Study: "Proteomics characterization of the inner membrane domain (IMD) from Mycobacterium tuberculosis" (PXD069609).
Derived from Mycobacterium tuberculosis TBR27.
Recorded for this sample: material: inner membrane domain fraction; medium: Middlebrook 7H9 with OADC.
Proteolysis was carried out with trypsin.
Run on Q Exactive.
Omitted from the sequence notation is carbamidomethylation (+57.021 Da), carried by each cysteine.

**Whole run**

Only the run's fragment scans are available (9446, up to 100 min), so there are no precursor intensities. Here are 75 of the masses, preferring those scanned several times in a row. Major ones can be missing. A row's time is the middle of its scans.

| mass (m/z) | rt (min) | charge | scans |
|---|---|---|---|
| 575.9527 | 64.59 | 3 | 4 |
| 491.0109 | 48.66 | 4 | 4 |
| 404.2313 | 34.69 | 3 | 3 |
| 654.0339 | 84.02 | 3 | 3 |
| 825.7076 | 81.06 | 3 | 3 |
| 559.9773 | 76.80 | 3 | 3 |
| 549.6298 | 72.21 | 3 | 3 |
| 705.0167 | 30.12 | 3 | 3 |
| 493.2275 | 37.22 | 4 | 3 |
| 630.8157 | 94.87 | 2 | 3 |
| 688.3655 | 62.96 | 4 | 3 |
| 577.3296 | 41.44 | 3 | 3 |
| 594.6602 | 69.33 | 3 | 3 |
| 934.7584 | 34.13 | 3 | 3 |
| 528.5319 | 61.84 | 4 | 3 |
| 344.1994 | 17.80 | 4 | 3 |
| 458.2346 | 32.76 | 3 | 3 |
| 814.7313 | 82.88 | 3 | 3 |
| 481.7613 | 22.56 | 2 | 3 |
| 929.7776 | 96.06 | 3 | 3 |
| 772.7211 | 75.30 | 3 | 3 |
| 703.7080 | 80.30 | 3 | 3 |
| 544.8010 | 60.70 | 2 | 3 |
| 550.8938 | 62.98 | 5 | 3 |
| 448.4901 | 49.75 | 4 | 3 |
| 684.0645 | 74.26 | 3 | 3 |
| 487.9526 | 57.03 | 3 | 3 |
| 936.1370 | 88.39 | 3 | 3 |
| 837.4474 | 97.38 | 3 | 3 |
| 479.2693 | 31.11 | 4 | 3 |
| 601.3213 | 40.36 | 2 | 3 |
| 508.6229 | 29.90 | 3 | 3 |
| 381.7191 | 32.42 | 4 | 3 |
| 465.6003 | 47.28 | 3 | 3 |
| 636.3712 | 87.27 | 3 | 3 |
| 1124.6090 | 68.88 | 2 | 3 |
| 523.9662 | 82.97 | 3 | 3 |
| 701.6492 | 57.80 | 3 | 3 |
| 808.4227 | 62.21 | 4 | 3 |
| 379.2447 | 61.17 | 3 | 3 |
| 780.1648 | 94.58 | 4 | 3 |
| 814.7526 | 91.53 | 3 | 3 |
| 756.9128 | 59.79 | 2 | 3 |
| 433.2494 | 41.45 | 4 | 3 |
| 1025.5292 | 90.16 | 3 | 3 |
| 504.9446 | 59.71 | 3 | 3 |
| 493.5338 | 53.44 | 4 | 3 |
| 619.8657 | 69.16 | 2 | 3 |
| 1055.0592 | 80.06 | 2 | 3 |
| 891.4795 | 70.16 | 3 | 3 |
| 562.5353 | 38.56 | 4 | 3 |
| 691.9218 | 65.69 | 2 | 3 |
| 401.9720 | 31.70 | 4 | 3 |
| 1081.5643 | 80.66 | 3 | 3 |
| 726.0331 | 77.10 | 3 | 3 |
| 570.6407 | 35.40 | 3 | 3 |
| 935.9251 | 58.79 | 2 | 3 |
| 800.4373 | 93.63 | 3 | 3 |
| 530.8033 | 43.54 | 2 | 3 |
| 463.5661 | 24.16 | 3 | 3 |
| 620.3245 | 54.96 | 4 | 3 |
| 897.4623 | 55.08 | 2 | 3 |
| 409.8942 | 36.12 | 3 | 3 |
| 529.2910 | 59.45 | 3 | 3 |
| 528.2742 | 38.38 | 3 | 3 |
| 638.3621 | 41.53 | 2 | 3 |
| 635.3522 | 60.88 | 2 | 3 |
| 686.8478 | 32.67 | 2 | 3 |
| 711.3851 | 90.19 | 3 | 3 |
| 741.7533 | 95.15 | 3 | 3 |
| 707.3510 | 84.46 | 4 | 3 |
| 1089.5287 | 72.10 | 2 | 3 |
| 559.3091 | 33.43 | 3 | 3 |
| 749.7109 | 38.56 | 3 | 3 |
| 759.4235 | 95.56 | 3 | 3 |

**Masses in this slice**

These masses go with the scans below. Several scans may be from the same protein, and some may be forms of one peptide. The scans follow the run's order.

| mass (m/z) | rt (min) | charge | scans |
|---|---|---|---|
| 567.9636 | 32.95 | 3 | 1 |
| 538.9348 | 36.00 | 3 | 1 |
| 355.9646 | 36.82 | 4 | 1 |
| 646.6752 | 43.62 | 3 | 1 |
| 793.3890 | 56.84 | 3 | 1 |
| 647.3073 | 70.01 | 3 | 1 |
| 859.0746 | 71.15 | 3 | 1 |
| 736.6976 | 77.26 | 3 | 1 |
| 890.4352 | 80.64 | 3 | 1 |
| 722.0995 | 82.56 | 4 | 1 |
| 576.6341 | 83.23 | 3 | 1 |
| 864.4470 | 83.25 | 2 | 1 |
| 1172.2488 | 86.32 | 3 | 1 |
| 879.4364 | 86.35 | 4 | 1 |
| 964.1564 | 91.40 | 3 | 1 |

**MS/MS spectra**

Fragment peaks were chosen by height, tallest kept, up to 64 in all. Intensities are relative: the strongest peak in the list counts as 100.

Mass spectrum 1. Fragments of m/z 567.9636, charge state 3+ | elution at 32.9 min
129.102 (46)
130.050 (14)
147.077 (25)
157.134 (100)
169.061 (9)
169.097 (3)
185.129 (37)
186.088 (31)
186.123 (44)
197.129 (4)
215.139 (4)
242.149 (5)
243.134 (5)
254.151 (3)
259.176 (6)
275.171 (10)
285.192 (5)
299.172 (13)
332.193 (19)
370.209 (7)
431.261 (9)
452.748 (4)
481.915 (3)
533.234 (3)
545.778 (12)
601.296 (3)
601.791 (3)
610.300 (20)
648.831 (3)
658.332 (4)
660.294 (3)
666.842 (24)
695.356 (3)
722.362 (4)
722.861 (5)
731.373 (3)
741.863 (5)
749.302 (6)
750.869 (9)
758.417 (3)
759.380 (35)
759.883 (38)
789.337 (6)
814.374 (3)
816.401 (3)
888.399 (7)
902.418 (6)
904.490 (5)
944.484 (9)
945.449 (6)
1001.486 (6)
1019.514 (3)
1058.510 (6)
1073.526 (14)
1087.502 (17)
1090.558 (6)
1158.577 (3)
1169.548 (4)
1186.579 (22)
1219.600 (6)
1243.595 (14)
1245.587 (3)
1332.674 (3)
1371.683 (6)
Explained peaks: a2 157.134, int(GK) 186.123, y14++ isotope 759.883, b2 185.129, y14++ 759.380, int(GQ) 186.088, y1 147.077, y12++ 666.842, y11++ 610.300, y3 332.193, y10-NH3 1073.526, y1-NH3 130.050, int(LGQ) 299.172, y10++ 545.778, y2 275.171, y14-NH3++ 750.869, y4 431.261, b4 370.209, y10 1090.558, y11 1219.600, y13-NH3++ isotope 722.861, int(IE) 243.134, y8 904.490, b3 242.149, int(VGK) 285.192, int(IE-CO) 215.139, y8++ 452.748, y12-NH3++ 658.332, y13-NH3++ 722.362, y12 1332.674, y11-NH3++ 601.791, y11-H2O++ 601.296, y9 1019.514
Interpretation: ALGQIEADRTSEVGKQ
Probability: 99%
Other candidates: none found
Source protein: Polyketide synthase Pks13 (pks13, I6X8D2)

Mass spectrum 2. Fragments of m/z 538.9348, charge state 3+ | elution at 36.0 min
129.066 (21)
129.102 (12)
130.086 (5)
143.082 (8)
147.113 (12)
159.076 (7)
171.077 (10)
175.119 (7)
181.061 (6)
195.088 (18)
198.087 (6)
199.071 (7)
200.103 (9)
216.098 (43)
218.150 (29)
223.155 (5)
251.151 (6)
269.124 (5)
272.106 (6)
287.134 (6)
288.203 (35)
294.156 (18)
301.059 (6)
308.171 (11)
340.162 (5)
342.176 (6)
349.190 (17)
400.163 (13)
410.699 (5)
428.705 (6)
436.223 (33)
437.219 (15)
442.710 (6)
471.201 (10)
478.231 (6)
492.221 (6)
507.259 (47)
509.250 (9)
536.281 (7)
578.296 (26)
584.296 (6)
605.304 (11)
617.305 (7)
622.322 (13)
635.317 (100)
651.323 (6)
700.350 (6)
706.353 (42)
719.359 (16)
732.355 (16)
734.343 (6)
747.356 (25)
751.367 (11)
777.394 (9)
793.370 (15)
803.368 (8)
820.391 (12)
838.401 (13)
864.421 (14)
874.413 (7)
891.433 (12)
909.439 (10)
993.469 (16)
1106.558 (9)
Explained peaks: y7 635.317, y5 507.259, b2 216.098, y8 706.353, y4 436.223, y2 218.150, y6 578.296, int(AG) 129.066, int(GH) 195.088, int(VGH) 294.156, y3 349.190, y11 993.469, int(GHLE) 437.219, y10 864.421, b8 838.401, b6 622.322, y1 147.113, b8-H2O 820.391, b9-H2O 891.433, y1-H2O 129.102, b6-NH3 605.304, int(GHL) 308.171, b7 751.367, b9 909.439, y9 777.394, y12 1106.558, b5 509.250, int(AAG) 200.103, int(AA) 143.082, b2-NH3 199.071, y7-H2O 617.305, int(SA) 159.076, b2-H2O 198.087, y15++ 700.350, int(HL) 251.151, b7-NH3 734.343, int(SAAG) 287.134, b5-NH3 492.221, y1-NH3 130.086, int(HL-CO) 223.155, b8-H2O++ 410.699
Interpretation: TNVGHLESAAGAASMAK
Probability: 99%
Other candidates: none found
Source protein: Polyketide synthase Pks13 (pks13, I6X8D2)

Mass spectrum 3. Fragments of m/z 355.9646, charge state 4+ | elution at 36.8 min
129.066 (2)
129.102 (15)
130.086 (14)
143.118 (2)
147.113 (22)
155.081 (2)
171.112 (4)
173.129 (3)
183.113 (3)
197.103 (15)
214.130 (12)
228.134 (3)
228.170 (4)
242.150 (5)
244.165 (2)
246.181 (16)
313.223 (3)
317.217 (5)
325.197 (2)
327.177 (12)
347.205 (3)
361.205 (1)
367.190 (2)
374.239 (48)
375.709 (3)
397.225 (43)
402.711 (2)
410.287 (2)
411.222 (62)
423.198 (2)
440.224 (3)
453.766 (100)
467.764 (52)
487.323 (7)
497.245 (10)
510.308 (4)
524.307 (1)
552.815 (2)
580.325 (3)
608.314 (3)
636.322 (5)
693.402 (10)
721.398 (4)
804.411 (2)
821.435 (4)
Explained peaks: b8++ 411.222, b9++ 467.764, y4 374.239, y1 147.113, y2 246.181, b2-NH3 197.103, y1-H2O 129.102, y1-NH3 130.086, b2 214.130, b6++ 327.177, b5 497.245, y5 487.323, b6-NH3 636.322, y3 317.217, int(LGA) 242.150, int(LG) 171.112, y2-H2O 228.170, b8 821.435, int(GAV) 228.134, int(PADRPA) 608.314, int(RPAD) 440.224, b11++ 552.815, b8-NH3 804.411, int(RPA) 325.197, int(LG-CO) 143.118, b8-NH3++ 402.711, y5++ 244.165, b7-NH3++ 367.190, int(GA) 129.066, b10++ 524.307
Interpretation: GRPADRPALLGAVK
Probability: 99%
Other candidates: none found
Source protein: Polyketide synthase Pks13 (pks13, I6X8D2)

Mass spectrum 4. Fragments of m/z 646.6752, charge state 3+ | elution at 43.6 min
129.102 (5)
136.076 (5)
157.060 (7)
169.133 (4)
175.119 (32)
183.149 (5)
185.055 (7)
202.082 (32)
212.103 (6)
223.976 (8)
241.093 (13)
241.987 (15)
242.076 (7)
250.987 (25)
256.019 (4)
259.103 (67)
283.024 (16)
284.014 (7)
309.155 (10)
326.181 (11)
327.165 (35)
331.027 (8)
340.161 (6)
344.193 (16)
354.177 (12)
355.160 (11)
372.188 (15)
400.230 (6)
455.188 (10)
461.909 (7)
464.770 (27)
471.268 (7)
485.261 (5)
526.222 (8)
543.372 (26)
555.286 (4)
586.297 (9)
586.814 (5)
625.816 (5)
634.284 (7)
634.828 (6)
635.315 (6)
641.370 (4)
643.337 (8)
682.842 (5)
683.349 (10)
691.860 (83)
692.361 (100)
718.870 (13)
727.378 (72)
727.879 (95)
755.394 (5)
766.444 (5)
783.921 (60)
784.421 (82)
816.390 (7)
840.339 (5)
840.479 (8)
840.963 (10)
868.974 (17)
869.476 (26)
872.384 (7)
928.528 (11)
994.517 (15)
Explained peaks: y12++ isotope 692.361, y13++ isotope 727.879, y12++ 691.860, y14++ isotope 784.421, y13++ 727.378, b3 259.103, y14++ 783.921, y1 175.119, b2 202.082, y8++ 464.770, y16++ isotope 869.476, y4 543.372, y16++ 868.974, a4 344.193, b4 372.188, b3-H2O 241.093, y13-NH3++ 718.870, b4-H2O 354.177, y8 928.528, b4-NH3 355.160, y12-NH3++ 683.349, int(PNQD) 455.188, y11++ 643.337, int(PNQDA) 526.222, b2-NH3 185.055, b3-NH3 242.076, int(PN) 212.103, int(PNQ) 340.161, y5-NH3 641.370
Interpretation: SNGLIAPNQDAQADVLRR
Probability: 99%
Other candidates: none found
Source protein: Polyketide synthase Pks13 (pks13, I6X8D2)

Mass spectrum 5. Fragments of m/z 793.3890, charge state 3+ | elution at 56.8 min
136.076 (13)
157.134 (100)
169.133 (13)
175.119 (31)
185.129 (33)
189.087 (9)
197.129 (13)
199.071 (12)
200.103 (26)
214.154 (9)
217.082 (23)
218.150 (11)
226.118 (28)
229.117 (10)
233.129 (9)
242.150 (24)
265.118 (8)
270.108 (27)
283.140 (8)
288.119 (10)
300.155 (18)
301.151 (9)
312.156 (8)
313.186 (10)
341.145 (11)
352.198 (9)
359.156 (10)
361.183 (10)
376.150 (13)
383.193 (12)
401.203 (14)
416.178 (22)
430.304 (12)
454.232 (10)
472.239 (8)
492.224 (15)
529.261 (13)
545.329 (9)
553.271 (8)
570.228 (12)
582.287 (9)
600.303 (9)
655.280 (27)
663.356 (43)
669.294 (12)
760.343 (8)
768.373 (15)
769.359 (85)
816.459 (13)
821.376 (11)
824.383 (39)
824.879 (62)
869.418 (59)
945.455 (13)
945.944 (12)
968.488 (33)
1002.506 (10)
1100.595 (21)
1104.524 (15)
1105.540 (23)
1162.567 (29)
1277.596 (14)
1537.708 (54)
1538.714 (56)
Explained peaks: a2 157.134, y13++ 769.359, y14-NH3++ 824.879, y7 869.418, y13 isotope 1538.714, y13 1537.708, y8 968.488, b2 185.129, y1 175.119, y10 1162.567, int(QP) 226.118, y5 655.280, int(DTA-H2O) 270.108, int(AQ) 200.103, int(QI) 242.150, int(DT) 217.082, y9 1105.540, int(DTAQ) 416.178, b3 300.155, y4 492.224, y6 768.373, b4 401.203, y11 1277.596, Imm-Y 136.076, y16-NH3++ 945.455, int(PYD) 376.150, y16-NH3++ isotope 945.944, int(PYDGH) 570.228, int(PYDGHV) 669.294, b4-H2O 383.193, int(DT-H2O) 199.071, int(ID) 229.117, int(AQI) 313.186, y3 361.183, int(DTA) 288.119, b5-H2O 454.232, b6-H2O 582.287, int(TAQ) 301.151, b6 600.303, int(DT-CO) 189.087, int(QI-CO) 214.154, b5 472.239, int(TAQ-H2O) 283.140, y9++ 553.271
Interpretation: AIDTAQIQPYDGHVTLYMADR
Probability: 99%
Other candidates: none found
Source protein: Polyketide synthase Pks13 (pks13, I6X8D2)

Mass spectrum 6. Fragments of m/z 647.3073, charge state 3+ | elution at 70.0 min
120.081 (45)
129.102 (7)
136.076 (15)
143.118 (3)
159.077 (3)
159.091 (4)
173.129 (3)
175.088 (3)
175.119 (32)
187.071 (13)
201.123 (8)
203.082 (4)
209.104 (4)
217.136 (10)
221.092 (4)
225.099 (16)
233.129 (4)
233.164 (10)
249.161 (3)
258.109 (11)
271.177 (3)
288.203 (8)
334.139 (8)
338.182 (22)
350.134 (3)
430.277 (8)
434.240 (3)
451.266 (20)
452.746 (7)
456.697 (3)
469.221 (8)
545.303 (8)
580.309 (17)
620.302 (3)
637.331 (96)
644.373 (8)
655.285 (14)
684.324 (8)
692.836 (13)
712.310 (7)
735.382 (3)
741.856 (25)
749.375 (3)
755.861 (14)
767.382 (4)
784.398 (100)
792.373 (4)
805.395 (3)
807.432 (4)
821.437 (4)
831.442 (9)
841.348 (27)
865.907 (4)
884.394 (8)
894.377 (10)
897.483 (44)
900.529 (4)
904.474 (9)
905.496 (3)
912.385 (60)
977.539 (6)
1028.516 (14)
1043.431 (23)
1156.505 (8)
Explained peaks: y6 784.398, y5 637.331, b9 912.385, Imm-F 120.081, y7 897.483, y1 175.119, b8 841.348, b10 1043.431, b3 338.182, y3 451.266, y4 580.309, b2 225.099, Imm-Y 136.076, b6 655.285, y8 1028.516, int(GE) 187.071, int(GEA) 258.109, b9-H2O 894.377, int(FGE) 334.139, b4 469.221, a9 884.394, b11 1156.505, y2 288.203, b7 712.310, int(AM) 203.082, int(GEY) 350.134, y3-NH3 434.240, y2-NH3 271.177, y5-NH3 620.302, int(AM-CO) 175.088, int(GE-CO) 159.077, b9++ 456.697
Interpretation: SHLMGEGEAMLFGEYIR
Probability: 99%
Other candidates: none found
Source protein: Polyketide synthase Pks13 (pks13, I6X8D2)

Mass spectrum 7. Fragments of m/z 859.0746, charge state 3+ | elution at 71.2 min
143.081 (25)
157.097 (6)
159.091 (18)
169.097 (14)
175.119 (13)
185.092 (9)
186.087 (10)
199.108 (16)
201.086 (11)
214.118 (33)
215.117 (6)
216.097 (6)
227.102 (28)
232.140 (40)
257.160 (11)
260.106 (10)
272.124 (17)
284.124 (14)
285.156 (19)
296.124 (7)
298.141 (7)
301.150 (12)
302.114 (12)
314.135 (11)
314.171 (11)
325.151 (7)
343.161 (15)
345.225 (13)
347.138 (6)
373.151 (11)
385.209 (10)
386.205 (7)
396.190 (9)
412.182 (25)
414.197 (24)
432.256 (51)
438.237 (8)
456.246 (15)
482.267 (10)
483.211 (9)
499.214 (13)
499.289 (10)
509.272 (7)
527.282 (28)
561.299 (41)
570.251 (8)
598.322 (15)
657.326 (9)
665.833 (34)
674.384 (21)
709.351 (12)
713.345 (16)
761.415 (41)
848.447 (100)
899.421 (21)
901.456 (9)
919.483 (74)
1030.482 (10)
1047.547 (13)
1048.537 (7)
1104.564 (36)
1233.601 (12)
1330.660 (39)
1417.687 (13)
Explained peaks: y8 848.447, y9 919.483, y4 432.256, y7 761.415, y5 561.299, y2 232.140, y13 1330.660, y11 1104.564, y13++ 665.833, b3 214.118, b6 527.282, int(PE) 227.102, int(PEGQ) 412.182, b2 143.081, b5 414.197, y6 674.384, b9 899.421, b4 285.156, Imm-W 159.091, int(AAE) 272.124, int(PE-CO) 199.108, b8 713.345, int(AAAE) 343.161, b7 598.322, int(PEG) 284.124, y10 1047.547, y1 175.119, y14 1417.687, y3 345.225, int(DW) 302.114, y14++ 709.351, y12 1233.601, int(AE) 201.086, int(AEL) 314.171, int(ADW) 373.151, int(SPE) 314.135, a4 257.160, int(GQ) 186.087, int(MQ) 260.106, a6 499.289, int(AAEL) 385.209, y13-NH3++ 657.326, int(SP) 185.092, b5-H2O 396.190, int(PEGQAS) 570.251, y10 isotope 1048.537, int(SPE-H2O) 296.124, b6-H2O 509.272, a5 386.205, int(QS) 216.097, y2-NH3 215.117, int(SP-CO) 157.097, int(MQS) 347.138
Interpretation: AAAAELADWMQSPEGQASSLESIGR
Probability: 99%
Other candidates: none found
Source protein: Polyketide synthase Pks13 (pks13, I6X8D2)

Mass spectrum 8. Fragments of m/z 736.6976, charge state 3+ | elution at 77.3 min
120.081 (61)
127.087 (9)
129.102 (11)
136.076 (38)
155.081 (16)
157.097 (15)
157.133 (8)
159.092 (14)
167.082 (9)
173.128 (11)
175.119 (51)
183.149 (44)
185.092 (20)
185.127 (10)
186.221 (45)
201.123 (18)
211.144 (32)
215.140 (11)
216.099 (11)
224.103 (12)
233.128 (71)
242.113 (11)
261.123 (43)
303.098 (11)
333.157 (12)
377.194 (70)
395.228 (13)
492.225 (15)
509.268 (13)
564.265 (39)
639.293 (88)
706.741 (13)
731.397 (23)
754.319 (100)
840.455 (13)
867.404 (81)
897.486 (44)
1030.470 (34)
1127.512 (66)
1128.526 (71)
Explained peaks: y6 754.319, y5 639.293, y7 867.404, int(PY-CO) 233.128, y9 isotope 1128.526, y3 377.194, y9 1127.512, Imm-F 120.081, y1 175.119, b9 897.486, a2 183.149, int(PY) 261.123, y9++ 564.265, Imm-Y 136.076, y8 1030.470, b2 211.144, int(PS) 185.092, int(SI) 201.123, int(GP) 155.081, int(PS-CO) 157.097, y4 492.225, int(PPSIN) 509.268, b4 395.228, b8 840.455, int(GPS-H2O) 224.103, int(NFA) 333.157, int(SI-CO) 173.128, int(GPS) 242.113, int(GP-CO) 127.087, int(PS-H2O) 167.082
Interpretation: LPPSINFAGPSPYIDFDAMR
Probability: 99%
Other candidates: none found
Source protein: Polyketide synthase Pks13 (pks13, I6X8D2)

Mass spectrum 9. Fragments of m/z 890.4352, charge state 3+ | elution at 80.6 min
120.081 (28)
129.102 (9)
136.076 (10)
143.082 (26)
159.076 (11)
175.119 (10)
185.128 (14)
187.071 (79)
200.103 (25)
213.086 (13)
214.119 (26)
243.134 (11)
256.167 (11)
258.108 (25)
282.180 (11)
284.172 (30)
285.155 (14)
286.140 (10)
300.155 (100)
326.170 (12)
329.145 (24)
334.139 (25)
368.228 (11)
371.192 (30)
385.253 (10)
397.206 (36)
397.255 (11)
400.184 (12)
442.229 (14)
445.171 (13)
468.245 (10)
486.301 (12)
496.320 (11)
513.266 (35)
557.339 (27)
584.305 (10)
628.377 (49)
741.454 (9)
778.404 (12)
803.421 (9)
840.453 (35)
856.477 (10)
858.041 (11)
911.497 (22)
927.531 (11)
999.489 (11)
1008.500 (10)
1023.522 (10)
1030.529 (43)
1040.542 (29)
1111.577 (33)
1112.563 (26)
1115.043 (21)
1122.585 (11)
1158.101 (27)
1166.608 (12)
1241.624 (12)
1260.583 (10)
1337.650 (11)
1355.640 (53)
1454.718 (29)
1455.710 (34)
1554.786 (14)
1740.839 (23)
Explained peaks: b3 300.155, b2 187.071, y12 1355.640, y7 840.453, b6 513.266, y13 isotope 1455.710, y10 1111.577, y2 284.172, b4 371.192, y9 1040.542, y13 1454.718, Imm-F 120.081, int(AAA) 214.119, y10 isotope 1112.563, int(AA) 143.082, int(AQ) 200.103, int(QE) 258.108, int(FGE) 334.139, y8 911.497, int(AAAA) 285.155, b5 442.229, int(LA) 185.128, int(EL) 243.134, y3 397.255, y4 496.320, int(LAA) 256.167, a2 159.076, b7 584.305, int(GEV) 286.140, y1-H2O 129.102
Interpretation: GELAAAAAQFGEVVDEAEASQEVLHK
Probability: 99%
Other candidates: none found
Source protein: HTH-type transcriptional regulator (nreC_1, A0A045IP54)

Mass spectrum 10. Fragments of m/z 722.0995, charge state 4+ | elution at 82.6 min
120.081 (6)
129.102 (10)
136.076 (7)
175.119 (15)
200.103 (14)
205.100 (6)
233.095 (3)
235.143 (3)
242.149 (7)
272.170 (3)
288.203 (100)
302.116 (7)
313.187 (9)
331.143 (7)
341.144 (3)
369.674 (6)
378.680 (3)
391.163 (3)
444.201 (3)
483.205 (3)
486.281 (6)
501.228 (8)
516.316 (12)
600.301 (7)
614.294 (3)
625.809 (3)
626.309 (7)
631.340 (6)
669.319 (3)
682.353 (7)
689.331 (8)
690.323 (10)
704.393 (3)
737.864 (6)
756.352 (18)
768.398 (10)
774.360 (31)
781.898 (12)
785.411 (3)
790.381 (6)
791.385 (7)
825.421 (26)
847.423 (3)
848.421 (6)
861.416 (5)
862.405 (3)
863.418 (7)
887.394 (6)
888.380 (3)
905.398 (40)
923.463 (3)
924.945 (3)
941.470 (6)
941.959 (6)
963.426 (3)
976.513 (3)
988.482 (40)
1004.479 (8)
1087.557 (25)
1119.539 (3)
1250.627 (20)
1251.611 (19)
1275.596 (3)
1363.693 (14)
Explained peaks: y2 288.203, y8 988.482, b8 905.398, b7 774.360, y7 825.421, y9 1087.557, y10 1250.627, y10 isotope 1251.611, b7-H2O 756.352, y1 175.119, int(AQ) 200.103, y11 1363.693, y13++ 781.898, y4 516.316, y6 768.398, int(AQL) 313.187, b9 1004.479, b4 501.228, int(MAQ) 331.143, y11++ 682.353, int(QL) 242.149, Imm-Y 136.076, b5 600.301, b2-H2O++ 120.081, y5 631.340, y12-NH3++ 737.864, int(TM-CO) 205.100, y16++ 941.470, y16++ isotope 941.959, b8-H2O 887.394, b8-NH3 888.380, b6-H2O 669.319, y10++ 625.809, y14++ 847.423, b7-H2O++ 378.680, b8-H2O++ 444.201, int(TM) 233.095, int(STMA) 391.163
Interpretation: KQDEVSSMVSTMAQLYVYGHDLDIR
Probability: 99%
Other candidates: none found
Source protein: Polyketide synthase Pks13 (pks13, I6X8D2)

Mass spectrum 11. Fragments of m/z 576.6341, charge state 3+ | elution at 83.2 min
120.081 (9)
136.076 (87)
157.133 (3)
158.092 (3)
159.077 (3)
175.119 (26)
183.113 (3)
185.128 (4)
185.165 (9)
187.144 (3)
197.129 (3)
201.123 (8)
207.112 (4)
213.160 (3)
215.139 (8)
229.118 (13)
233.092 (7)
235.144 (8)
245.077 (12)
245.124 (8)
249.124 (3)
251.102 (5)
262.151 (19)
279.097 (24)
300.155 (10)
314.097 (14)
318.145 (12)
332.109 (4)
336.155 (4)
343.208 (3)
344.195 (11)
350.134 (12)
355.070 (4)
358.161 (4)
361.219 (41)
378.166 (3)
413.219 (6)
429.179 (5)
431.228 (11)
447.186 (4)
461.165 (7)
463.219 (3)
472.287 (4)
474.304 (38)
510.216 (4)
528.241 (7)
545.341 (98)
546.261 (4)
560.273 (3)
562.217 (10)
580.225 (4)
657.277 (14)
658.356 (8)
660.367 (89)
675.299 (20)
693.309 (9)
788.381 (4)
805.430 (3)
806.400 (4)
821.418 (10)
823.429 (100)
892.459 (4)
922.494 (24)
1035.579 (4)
Explained peaks: y7 823.429, y5 545.341, y6 660.367, Imm-Y 136.076, y3 361.219, y4 474.304, y1 175.119, int(YD) 279.097, y8 922.494, b6-H2O 675.299, y2 262.151, int(DES-H2O) 314.097, b2 229.118, int(YDA) 350.134, int(DE) 245.077, int(SFT-H2O) 318.145, y3-NH3 344.195, int(DAL) 300.155, Imm-F 120.081, b6 693.309, int(LV-CO) 185.165, y2-NH3 245.124, int(TL) 215.139, a2 201.123, int(YD-CO) 251.102, b7 806.400, b7-H2O 788.381, int(AL) 185.128, b3 358.161, y9 1035.579, int(DES) 332.109, int(SFT) 336.155, y3-H2O 343.208, int(TL-CO) 187.144, int(AL-CO) 157.133, int(YDAL) 463.219, int(VYD) 378.166, int(TL-H2O) 197.129, int(FT) 249.124, y1-NH3 158.092, int(LV) 213.160
Interpretation: IDESFTLVYDALVSR
Probability: 99%
Other candidates: none found
Source protein: Polyketide synthase Pks13 (pks13, I6X8D2)

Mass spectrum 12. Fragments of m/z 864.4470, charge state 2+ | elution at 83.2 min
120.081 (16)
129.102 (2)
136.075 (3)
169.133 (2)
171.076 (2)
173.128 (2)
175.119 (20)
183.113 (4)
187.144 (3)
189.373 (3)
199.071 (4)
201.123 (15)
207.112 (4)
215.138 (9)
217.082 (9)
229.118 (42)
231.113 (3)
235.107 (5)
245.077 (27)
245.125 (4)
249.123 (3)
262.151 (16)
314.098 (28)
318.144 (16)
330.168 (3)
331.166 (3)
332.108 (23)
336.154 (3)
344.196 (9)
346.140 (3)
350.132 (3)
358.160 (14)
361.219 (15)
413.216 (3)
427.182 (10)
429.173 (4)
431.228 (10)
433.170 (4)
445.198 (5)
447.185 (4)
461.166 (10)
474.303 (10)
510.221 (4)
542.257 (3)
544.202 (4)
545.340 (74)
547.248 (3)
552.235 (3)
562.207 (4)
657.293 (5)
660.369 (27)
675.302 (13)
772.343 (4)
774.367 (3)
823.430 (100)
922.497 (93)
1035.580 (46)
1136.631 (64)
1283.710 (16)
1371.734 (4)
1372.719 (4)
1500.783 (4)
The same neutral mass as scan 11, at another charge and at about the same time. Shared peaks include that scan's y2, y3, y4, y5, y6, y7, y8 and y9.
Explained peaks: y7 823.430, y8 922.497, y5 545.340, y10 1136.631, y9 1035.580, b2 229.118, int(DES-H2O) 314.098, int(DE) 245.077, y6 660.369, int(DES) 332.108, y1 175.119, Imm-F 120.081, y11 1283.710, y2 262.151, int(SFT-H2O) 318.144, a2 201.123, y3 361.219, b3 358.160, b6-H2O 675.302, b4-H2O 427.182, y4 474.303, int(ES) 217.082, int(TL) 215.138, y3-NH3 344.196, int(SF) 235.107, b4 445.198, y2-NH3 245.125, int(ES-H2O) 199.071, int(SF-CO) 207.112, int(SFT) 336.154, a3 330.168, Imm-Y 136.075, int(TL-CO) 187.144, int(FT) 249.123, int(YDA) 350.132, int(FT-H2O) 231.113
Interpretation: IDESFTLVYDALVSR
Probability: 99%
Other candidates: none found
Source protein: Polyketide synthase Pks13 (pks13, I6X8D2)

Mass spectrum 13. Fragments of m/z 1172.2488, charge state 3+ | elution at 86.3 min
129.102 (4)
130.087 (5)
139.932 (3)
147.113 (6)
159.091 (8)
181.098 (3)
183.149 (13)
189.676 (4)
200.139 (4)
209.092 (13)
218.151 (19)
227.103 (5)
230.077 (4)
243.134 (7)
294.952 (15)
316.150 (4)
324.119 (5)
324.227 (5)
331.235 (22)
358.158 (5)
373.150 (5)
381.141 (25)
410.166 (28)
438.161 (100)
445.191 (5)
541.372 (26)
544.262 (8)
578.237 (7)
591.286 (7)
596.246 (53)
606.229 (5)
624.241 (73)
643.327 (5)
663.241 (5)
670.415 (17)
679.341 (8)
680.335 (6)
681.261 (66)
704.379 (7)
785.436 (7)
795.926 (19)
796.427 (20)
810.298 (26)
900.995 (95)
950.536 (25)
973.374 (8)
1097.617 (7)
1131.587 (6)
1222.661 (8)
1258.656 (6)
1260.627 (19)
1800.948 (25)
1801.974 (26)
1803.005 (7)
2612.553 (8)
Explained peaks: b5 438.161, y17++ 900.995, b6 624.241, b7 681.261, a6 596.246, a5 410.166, y5 541.372, b8 810.298, y18++ 950.536, b4 381.141, y3 331.235, y15++ isotope 796.427, y2 218.151, y15++ 795.926, y6 670.415, b2 209.092, Imm-W 159.091, b9 973.374, int(PIGGEH) 591.286, y10 1097.617, y7 785.436, int(LE) 243.134, y1 147.113, int(WGE) 373.150, int(EP) 227.103, int(DLE) 358.158, b6-H2O 606.229, y1-NH3 130.087, b3 324.119, int(SDLE) 445.191, int(PII) 324.227, y1-H2O 129.102, int(SDL) 316.150, int(DGG) 230.077, y2-H2O 200.139, a2 181.098
Interpretation: [Gln->pyro-Glu]-QPDGGWGEYVSDLEVVPIGGEHIQAIDEPIIAK
Probability: 99%
Other candidates: none found
Source protein: Polyketide synthase Pks13 (pks13, I6X8D2)

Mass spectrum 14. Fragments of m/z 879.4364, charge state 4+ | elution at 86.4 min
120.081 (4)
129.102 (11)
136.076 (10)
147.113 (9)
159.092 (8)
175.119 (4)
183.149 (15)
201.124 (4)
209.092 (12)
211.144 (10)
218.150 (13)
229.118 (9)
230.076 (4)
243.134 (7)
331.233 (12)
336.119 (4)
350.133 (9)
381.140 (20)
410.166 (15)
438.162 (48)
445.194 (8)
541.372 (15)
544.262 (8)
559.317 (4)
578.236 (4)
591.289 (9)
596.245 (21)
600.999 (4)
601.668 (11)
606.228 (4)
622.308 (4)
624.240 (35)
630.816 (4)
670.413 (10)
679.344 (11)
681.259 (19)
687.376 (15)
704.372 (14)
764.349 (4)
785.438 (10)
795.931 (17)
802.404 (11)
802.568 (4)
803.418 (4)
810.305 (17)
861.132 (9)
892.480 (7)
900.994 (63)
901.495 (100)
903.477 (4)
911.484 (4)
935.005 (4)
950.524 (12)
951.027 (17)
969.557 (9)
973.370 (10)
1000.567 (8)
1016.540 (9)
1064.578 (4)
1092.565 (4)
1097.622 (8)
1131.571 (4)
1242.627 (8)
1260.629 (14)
Same neutral mass as scan 13, in a different charge state and at about the same time. Shared peaks include scan 13's y3, y5, y6, y7, y10, y15++, y17++ and y18++.
Explained peaks: y17++ isotope 901.495, y17++ 900.994, b5 438.162, b6 624.240, a6 596.245, b4 381.140, b7 681.259, b8 810.305, y15++ 795.931, y18++ isotope 951.027, int(PI-CO) 183.149, y5 541.372, a5 410.166, y2 218.150, b2 209.092, y3 331.233, y18++ 950.524, y1-H2O 129.102, y6 670.413, y7 785.438, Imm-Y 136.076, b9 973.370, int(PI) 211.144, int(PIGGEH) 591.289, y9 969.557, int(DL) 229.118, y1 147.113, int(GEY) 350.133, Imm-W 159.092, int(SDLE) 445.194, y10 1097.622, int(LE) 243.134, y17-NH3++ 892.480, y20++ 1064.578, int(DGG) 230.076, y17+++ 600.999, y2-NH3 201.124, b6-H2O 606.228
Interpretation: [Gln->pyro-Glu]-QPDGGWGEYVSDLEVVPIGGEHIQAIDEPIIAK
Probability: 99%
Other candidates: none found
Source protein: Polyketide synthase Pks13 (pks13, I6X8D2)

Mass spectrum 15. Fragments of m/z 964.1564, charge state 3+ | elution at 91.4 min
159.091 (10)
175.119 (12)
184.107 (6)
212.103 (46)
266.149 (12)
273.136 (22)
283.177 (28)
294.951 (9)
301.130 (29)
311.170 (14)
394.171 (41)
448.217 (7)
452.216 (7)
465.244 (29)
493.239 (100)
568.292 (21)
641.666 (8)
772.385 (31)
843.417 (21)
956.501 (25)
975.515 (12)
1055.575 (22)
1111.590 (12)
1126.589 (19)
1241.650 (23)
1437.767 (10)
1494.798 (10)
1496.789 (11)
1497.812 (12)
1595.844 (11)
Explained peaks: b5 493.239, int(PN) 212.103, b4 394.171, y7 772.385, a5 465.244, y9 956.501, y11 1241.650, y10 1055.575, y5 568.292, y8 843.417, int(PNV) 311.170, y1 175.119, y19++ 975.515, y15 1595.844, y14 1494.798, Imm-W 159.091, y13 1437.767, int(NVFS) 448.217, int(PN-CO) 184.107
Interpretation: [Gln->pyro-Glu]-QAPNVFSVDGPVTTGPVWVLAGFGAQHR
Probability: 90%
Other candidates: none found
Source protein: Polyketide synthase Pks13 (pks13, I6X8D2)

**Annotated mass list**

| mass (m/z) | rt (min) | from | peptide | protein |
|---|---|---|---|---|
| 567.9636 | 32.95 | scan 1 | ALGQIEADRTSEVGKQ | pks13 |
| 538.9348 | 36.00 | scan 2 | TNVGHLESAAGAASMAK | pks13 |
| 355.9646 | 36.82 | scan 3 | GRPADRPALLGAVK | pks13 |
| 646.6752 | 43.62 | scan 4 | SNGLIAPNQDAQADVLRR | pks13 |
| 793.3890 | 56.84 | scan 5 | AIDTAQIQPYDGHVTLYMADR | pks13 |
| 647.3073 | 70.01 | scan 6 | SHLMGEGEAMLFGEYIR | pks13 |
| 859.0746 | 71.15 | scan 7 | AAAAELADWMQSPEGQASSLESIGR | pks13 |
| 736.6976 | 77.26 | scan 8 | LPPSINFAGPSPYIDFDAMR | pks13 |
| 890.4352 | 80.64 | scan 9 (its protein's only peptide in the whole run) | GELAAAAAQFGEVVDEAEASQEVLHK | HTH-type transcriptional regulator (A0A045IP54) (rests on one peptide) |
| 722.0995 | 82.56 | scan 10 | KQDEVSSMVSTMAQLYVYGHDLDIR | pks13 |
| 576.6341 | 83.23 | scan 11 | IDESFTLVYDALVSR | pks13 |
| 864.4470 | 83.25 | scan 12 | IDESFTLVYDALVSR | pks13 |
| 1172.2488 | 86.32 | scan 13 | [Gln->pyro-Glu]-QPDGGWGEYVSDLEVVPIGGEHIQAIDEPIIAK | pks13 |
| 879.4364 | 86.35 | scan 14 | [Gln->pyro-Glu]-QPDGGWGEYVSDLEVVPIGGEHIQAIDEPIIAK | pks13 |
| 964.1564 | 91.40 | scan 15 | [Gln->pyro-Glu]-QAPNVFSVDGPVTTGPVWVLAGFGAQHR | pks13 |

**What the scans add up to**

- Scans 1, 2, 3, 4, 5, 6, 7, 8, 10, 11, 12, 13, 14 and 15: 12 peptides of Polyketide synthase Pks13 (pks13, I6X8D2). These scans cover residues 388-405, 445-475, 485-504, 639-663, 697-724, 827-843, 1018-1042, 1157-1171, 1642-1662, 1678-1710 and 1718-1733 of its 1733 residues.